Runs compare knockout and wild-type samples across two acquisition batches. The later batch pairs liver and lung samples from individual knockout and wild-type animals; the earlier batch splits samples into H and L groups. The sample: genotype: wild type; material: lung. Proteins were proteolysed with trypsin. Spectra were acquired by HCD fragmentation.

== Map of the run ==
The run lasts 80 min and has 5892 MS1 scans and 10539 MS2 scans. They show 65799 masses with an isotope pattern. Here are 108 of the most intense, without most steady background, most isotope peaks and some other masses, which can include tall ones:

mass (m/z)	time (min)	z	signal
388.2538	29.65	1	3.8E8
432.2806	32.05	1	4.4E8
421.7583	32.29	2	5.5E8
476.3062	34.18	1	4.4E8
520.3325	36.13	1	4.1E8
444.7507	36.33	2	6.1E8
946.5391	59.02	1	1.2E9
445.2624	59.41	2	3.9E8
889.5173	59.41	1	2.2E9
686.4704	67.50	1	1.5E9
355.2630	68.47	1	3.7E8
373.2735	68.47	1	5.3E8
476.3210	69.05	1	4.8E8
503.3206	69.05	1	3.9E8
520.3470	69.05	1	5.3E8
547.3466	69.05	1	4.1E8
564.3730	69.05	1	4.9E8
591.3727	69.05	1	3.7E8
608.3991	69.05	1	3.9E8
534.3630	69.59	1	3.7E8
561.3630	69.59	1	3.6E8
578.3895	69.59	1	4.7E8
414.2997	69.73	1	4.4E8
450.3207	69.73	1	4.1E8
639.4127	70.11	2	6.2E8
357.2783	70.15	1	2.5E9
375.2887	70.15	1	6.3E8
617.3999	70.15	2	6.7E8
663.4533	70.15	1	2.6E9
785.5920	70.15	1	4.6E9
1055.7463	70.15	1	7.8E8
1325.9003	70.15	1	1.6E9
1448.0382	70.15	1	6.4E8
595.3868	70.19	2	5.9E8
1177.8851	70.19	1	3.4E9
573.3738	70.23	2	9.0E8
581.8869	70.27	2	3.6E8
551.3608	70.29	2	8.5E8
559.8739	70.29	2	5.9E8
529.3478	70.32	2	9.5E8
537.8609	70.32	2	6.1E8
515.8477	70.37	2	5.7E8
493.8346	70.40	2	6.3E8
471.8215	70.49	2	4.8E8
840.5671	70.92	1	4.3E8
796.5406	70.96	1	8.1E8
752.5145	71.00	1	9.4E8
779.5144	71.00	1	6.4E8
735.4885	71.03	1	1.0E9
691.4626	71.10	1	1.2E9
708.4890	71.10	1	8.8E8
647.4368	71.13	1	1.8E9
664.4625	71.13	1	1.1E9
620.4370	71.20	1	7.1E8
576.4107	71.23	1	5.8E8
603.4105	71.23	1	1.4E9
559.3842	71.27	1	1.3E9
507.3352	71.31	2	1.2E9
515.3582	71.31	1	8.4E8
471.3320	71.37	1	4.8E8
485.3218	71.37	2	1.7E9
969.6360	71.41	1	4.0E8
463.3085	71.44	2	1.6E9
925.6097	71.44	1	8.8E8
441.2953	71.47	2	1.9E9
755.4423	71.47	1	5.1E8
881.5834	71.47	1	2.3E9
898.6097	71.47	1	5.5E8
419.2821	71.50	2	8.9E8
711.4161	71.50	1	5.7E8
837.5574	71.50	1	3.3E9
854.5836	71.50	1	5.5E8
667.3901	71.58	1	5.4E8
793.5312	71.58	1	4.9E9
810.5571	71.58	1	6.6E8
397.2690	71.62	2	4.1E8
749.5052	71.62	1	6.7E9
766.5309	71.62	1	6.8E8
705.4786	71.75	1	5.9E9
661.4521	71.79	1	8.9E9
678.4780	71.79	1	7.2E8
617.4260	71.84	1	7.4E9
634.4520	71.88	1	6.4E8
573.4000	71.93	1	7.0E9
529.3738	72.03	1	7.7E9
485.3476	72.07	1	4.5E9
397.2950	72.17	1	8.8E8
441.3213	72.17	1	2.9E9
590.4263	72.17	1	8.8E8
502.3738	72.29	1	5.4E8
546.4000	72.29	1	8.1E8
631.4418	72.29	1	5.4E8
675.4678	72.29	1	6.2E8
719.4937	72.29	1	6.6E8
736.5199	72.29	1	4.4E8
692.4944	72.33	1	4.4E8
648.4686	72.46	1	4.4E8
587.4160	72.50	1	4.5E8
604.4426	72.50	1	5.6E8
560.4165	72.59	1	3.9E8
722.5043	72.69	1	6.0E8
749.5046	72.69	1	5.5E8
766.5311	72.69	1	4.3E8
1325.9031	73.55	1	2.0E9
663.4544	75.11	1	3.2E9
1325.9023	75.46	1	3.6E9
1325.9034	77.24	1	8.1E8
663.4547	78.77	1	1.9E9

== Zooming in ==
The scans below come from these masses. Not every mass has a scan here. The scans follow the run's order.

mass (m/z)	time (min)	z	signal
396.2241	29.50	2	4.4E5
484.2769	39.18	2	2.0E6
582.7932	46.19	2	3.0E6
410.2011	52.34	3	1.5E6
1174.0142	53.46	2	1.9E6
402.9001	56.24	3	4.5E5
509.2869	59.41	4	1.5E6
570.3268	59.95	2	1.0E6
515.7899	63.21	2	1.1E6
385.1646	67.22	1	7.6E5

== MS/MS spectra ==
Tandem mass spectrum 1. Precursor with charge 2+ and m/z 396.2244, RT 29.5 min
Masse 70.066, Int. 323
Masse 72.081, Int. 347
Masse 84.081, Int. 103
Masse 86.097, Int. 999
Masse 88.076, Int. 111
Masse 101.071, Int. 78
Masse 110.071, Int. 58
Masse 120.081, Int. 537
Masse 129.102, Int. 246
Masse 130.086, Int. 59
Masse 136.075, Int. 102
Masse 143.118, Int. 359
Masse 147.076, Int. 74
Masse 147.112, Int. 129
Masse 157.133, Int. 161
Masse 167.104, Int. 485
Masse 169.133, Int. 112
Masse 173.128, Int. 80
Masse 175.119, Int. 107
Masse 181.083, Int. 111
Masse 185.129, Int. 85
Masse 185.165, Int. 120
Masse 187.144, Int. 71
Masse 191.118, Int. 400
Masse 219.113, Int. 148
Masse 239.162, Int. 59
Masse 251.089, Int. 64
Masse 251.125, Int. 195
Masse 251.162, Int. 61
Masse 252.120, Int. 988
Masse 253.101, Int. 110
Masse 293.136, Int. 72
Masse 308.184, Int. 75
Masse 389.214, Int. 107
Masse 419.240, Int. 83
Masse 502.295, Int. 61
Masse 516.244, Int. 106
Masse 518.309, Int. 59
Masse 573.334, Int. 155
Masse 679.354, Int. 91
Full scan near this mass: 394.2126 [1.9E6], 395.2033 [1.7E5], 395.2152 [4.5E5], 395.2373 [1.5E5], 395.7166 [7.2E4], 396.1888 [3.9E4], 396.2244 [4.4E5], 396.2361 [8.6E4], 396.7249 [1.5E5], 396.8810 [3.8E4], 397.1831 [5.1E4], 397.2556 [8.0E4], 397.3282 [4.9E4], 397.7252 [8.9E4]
What each peak is:
* 147.11 = y1 +K
* 389.21 = y4 +AGN
* 502.30 = y5 +L
* 573.33 = y6 +A
* 219.11 = b2 +AF
* 129.10 = y1-H2O
* 130.09 = y1-NH3
* 191.12 = a2
* 84.08 = immonium K-NH3
* 86.10 = immonium L/I
* 120.08 = immonium F
Top candidate: AFALAGNK (80%)

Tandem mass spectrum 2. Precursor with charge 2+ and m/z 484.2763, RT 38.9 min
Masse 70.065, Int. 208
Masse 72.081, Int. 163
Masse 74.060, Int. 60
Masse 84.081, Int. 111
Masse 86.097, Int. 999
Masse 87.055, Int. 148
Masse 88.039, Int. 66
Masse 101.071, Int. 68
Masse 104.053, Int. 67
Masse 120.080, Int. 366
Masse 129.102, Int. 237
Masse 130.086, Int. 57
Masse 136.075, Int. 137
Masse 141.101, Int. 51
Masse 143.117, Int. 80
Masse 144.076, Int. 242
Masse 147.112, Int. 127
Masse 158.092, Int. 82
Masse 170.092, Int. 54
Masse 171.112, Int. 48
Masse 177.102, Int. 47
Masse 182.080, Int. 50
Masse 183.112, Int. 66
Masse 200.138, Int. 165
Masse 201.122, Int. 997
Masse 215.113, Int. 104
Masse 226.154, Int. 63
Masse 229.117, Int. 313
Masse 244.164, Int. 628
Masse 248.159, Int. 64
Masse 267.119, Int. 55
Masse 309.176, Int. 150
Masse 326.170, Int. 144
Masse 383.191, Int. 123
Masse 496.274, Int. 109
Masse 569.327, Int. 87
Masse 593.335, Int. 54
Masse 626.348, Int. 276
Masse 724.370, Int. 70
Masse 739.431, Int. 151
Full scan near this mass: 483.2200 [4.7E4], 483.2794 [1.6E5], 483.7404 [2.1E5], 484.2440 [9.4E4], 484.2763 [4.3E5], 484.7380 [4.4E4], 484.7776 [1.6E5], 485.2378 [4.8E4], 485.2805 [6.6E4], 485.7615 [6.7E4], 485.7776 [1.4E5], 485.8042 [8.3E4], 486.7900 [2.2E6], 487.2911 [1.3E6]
What each peak is:
* 147.11 = y1 +K
* 244.16 = y2 +P
* 569.33 = y5 +PLD
* 626.35 = y6 +G
* 739.43 = y7 +I
* 229.12 = b2 +DI
* 496.27 = b5 +IGP
* 129.10 = y1-H2O
* 130.09 = y1-NH3
* 226.15 = y2-H2O
* 88.04 = a1
* 201.12 = a2
* 143.12 = internal IG-CO
* 171.11 = internal IG
* 326.17 = internal PLD
* 383.19 = internal GPLD
* 70.07 = immonium P
* 84.08 = immonium K-NH3
* 86.10 = immonium L/I
Top candidate: DIIGPLDPK (99%)

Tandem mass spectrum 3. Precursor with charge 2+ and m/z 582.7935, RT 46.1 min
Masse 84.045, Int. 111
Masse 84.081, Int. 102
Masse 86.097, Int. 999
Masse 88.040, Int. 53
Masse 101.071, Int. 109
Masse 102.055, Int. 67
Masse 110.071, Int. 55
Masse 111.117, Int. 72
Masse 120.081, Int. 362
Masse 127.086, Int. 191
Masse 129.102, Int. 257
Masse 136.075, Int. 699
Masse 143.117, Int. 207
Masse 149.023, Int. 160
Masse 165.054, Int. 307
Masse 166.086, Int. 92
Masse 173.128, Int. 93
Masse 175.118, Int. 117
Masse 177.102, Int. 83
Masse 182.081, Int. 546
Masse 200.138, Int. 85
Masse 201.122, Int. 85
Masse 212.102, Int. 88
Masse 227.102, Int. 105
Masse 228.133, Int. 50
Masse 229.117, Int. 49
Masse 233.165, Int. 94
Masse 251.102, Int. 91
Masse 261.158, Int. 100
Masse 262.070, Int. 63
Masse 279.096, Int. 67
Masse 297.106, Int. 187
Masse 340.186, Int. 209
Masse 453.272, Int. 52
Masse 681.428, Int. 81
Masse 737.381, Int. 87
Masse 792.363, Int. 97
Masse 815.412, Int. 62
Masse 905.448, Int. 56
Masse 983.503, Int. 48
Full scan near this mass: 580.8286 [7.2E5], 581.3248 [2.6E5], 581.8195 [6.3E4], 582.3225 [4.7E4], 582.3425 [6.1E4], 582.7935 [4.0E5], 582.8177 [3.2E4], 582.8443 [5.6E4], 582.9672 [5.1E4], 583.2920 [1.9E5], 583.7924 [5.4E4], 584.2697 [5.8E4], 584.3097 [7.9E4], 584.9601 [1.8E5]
What each peak is:
* 182.08 = y1 +Y
* 297.11 = y2 +D
* 340.19 = b3 +IPE
* 453.27 = b4 +L
* 983.50 = b9
* 279.10 = y2-H2O
* 737.38 = b7-H2O
* 173.13 = internal LS-CO
* 201.12 = internal LS
* 227.10 = internal PE
* 229.12 = internal LD
* 84.05 = immonium E-H2O
* 86.10 = immonium L/I
* 88.04 = immonium D
* 101.07 = immonium Q
* 102.06 = immonium E
* 136.08 = immonium Y
Top candidate: IPELSQSLDY (80%)

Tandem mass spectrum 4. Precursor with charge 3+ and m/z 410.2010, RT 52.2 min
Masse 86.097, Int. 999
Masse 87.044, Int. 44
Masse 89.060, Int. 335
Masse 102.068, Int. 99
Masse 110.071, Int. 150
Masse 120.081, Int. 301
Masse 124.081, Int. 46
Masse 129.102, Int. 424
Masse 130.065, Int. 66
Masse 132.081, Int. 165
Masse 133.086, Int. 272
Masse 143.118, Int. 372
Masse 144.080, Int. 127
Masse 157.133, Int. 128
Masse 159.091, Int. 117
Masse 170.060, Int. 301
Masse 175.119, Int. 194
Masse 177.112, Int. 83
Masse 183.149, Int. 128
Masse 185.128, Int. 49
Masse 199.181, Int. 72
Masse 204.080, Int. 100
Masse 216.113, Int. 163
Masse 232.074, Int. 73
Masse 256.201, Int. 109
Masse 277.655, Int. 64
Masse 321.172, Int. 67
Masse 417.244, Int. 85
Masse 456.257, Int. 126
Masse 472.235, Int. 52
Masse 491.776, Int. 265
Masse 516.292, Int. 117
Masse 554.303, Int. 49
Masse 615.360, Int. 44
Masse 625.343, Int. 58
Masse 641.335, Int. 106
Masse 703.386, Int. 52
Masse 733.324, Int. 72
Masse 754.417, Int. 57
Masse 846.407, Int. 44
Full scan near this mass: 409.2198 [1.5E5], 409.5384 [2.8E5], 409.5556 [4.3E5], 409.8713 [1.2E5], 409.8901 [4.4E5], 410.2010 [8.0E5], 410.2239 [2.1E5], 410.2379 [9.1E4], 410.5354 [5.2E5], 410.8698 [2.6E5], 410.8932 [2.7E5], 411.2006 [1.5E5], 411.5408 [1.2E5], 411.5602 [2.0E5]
What each peak is: nothing assigned
Top candidate: unassigned

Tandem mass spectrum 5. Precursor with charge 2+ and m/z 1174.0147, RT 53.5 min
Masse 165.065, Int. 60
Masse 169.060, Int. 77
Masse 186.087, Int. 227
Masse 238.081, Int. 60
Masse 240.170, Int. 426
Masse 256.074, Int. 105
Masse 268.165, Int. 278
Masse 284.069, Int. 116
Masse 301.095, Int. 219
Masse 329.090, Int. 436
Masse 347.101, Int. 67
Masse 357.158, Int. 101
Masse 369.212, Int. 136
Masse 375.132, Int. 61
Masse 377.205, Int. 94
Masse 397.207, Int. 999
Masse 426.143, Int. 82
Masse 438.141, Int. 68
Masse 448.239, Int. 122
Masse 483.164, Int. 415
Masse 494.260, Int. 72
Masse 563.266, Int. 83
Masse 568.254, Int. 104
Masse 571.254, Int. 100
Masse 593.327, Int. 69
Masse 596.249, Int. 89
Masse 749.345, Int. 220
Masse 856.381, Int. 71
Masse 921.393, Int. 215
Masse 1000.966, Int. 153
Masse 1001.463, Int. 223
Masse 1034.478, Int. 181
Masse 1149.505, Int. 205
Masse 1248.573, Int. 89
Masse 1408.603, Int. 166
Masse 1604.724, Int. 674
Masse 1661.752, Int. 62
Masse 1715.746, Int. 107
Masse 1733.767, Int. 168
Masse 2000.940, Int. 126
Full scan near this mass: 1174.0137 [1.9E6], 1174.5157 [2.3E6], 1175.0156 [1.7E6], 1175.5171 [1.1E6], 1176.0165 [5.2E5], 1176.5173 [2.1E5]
What each peak is:
* 377.21 = y3 +TEK
* 448.24 = y4 +A
* 563.27 = y5 +D
* 749.35 = y6 +W
* 921.39 = y8 +GD
* 1034.48 = y9 +L
* 1149.51 = y10 +D
* 1248.57 = y11 +V
* 1408.60 = y12 +C(cam)
* 1604.72 = y14 +PV
* 1733.77 = y15 +E
* 2000.94 = y18 +PGI
* 1000.97 = y18²⁺
* 347.10 = b2 +E(cam)C(cam)
* 1715.75 = y15-H2O
* 329.09 = b2-H2O
* 426.14 = b3-H2O
* 483.16 = b4-H2O
* 596.25 = b5-H2O
* 268.17 = internal PGI
* 357.16 = internal PVC(cam)
* 375.13 = internal C(cam)VD
* 397.21 = internal PGIE
* 494.26 = internal PGIEP
* 571.25 = internal PVC(cam)VD
* 593.33 = internal PGIEPV
* 1001.46 = y18²⁺+i
Top candidate: E(cam)C(cam)PGIEPVC(cam)VDLGDWDATEK (70%) or (cam)-EC(cam)PGIEPVC(cam)VDLGDWDATEK (20%)

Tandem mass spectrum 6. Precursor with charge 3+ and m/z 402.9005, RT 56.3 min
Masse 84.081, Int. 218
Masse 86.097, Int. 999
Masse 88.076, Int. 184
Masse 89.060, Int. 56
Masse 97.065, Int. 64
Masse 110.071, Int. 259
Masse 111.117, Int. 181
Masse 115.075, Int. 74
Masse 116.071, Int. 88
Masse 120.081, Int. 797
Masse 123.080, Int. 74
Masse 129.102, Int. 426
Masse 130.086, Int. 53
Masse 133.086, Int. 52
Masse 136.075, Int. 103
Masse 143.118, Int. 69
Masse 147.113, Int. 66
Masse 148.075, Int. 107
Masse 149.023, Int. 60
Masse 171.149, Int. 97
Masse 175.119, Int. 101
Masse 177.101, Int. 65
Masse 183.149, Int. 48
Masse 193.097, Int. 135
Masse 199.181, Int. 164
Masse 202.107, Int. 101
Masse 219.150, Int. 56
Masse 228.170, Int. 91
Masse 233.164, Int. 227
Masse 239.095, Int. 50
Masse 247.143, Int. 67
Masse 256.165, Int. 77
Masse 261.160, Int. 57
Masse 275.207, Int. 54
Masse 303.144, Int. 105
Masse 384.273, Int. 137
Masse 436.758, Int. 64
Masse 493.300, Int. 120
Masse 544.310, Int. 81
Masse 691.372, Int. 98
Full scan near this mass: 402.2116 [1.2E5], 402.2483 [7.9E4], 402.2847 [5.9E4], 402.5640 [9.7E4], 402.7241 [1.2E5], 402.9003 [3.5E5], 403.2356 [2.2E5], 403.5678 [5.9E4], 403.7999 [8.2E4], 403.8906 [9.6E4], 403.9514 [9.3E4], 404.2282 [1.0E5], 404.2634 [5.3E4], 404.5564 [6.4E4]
What each peak is: nothing assigned
Top candidate: unknown

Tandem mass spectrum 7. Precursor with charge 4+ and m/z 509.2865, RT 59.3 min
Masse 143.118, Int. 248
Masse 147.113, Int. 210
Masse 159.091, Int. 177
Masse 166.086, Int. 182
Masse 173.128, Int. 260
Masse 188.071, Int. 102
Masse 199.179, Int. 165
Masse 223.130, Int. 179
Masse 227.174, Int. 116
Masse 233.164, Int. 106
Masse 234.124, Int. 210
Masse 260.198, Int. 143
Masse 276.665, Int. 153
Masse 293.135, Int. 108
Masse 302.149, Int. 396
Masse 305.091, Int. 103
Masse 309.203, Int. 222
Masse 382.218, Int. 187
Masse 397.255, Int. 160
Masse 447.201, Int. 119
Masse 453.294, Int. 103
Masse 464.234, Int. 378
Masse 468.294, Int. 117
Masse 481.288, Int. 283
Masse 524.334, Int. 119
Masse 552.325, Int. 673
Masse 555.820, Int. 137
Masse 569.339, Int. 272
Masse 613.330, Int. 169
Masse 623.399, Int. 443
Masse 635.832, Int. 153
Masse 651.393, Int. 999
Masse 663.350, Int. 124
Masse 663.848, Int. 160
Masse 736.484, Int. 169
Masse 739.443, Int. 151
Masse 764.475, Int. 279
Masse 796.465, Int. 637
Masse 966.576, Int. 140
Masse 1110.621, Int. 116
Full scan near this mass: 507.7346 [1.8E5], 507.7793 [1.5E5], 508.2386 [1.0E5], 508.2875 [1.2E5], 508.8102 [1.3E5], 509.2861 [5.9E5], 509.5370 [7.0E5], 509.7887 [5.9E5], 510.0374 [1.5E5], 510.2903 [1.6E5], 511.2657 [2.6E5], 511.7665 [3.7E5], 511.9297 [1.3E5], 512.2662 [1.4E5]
What each peak is:
* 147.11 = y1 +K
* 260.20 = y2 +L
* 397.26 = y3 +H
* 468.29 = y4 +A
* 569.34 = y5 +T
* 739.44 = y7 +GL
* 796.47 = y8 +G
* 966.58 = y10 +GL
* 1110.62 = y12 +GS
* 555.82 = y12²⁺
* 635.83 = y13²⁺ +C(cam)
* 382.22 = b3 +RPQ
* 481.29 = b4 +V
* 552.33 = b5 +A
* 276.67 = b5²⁺
* 651.39 = b6 +V
* 764.48 = b7 +I
* 453.29 = a4
* 623.40 = a6
* 736.48 = a7
* 305.09 = internal C(cam)GS
Top candidate: RPQVAVIC(cam)GSGLGGLTAHLK (99%)

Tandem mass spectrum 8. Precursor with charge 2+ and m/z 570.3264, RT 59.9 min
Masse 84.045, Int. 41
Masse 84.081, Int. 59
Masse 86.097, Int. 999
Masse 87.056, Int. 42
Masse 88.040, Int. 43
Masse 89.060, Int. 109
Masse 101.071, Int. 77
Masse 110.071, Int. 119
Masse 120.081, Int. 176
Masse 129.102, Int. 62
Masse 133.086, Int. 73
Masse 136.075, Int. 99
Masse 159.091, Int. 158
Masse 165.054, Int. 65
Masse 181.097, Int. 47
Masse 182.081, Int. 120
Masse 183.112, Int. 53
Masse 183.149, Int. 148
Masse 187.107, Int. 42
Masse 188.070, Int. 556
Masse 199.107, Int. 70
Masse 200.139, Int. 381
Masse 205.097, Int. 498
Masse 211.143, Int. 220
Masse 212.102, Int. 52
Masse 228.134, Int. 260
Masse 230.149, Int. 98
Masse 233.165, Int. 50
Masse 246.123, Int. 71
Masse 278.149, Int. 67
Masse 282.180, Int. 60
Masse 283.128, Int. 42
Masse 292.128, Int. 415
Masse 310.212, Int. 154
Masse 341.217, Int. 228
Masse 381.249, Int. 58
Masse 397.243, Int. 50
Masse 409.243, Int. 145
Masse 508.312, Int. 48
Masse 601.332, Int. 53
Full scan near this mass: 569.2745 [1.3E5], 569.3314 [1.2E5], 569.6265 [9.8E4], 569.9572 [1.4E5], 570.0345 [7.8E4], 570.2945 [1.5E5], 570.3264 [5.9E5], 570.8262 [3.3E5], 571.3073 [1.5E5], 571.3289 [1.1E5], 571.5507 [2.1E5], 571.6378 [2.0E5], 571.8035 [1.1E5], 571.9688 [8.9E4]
What each peak is:
* 205.10 = y1 +W
* 292.13 = y2 +S
* 601.33 = y5 +PIV
* 228.13 = b2 +NL
* 341.22 = b3 +L
* 87.06 = a1
* 200.14 = a2
* 181.10 = internal PT-H2O
* 183.15 = internal LP-CO
* 187.11 = internal VS
* 199.11 = internal PT
* 211.14 = internal LP
* 310.21 = internal PIV
* 397.24 = internal PIVS
* 409.24 = internal LPTP
* 508.31 = internal PTPIV
* 86.10 = immonium L/I
* 159.09 = immonium W
Top candidate: NLLPTPIVSW (99%)

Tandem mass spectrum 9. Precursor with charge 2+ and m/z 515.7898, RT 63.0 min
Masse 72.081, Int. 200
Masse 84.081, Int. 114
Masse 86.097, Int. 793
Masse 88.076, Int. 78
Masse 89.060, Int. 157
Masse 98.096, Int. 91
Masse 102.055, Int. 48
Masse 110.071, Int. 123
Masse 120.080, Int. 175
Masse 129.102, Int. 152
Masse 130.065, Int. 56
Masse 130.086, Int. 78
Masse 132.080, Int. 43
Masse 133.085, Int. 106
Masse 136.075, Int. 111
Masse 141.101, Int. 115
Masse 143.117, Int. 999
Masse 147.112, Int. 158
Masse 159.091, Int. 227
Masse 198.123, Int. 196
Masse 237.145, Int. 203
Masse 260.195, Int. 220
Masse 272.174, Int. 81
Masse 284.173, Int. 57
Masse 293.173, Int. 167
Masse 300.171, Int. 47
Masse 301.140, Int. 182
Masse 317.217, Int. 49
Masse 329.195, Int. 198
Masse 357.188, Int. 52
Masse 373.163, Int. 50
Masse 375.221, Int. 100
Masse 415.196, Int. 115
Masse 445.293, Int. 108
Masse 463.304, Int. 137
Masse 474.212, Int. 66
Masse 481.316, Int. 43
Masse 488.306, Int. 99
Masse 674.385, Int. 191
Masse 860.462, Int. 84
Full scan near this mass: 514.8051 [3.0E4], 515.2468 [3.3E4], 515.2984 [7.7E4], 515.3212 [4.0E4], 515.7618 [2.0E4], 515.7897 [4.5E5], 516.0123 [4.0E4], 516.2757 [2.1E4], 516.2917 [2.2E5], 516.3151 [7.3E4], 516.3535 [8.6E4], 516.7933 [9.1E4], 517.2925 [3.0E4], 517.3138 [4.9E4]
What each peak is: nothing assigned
Top candidate: no reliable match

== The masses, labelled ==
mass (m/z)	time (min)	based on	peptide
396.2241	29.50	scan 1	AFALAGNK (uncertain)
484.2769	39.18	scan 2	DIIGPLDPK
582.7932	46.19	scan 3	IPELSQSLDY (uncertain)
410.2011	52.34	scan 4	unlabelled
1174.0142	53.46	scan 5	E(cam)C(cam)PGIEPVC(cam)VDLGDWDATEK (site uncertain)
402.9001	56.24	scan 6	unlabelled
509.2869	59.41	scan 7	RPQVAVIC(cam)GSGLGGLTAHLK
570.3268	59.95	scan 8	NLLPTPIVSW
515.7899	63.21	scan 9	unlabelled
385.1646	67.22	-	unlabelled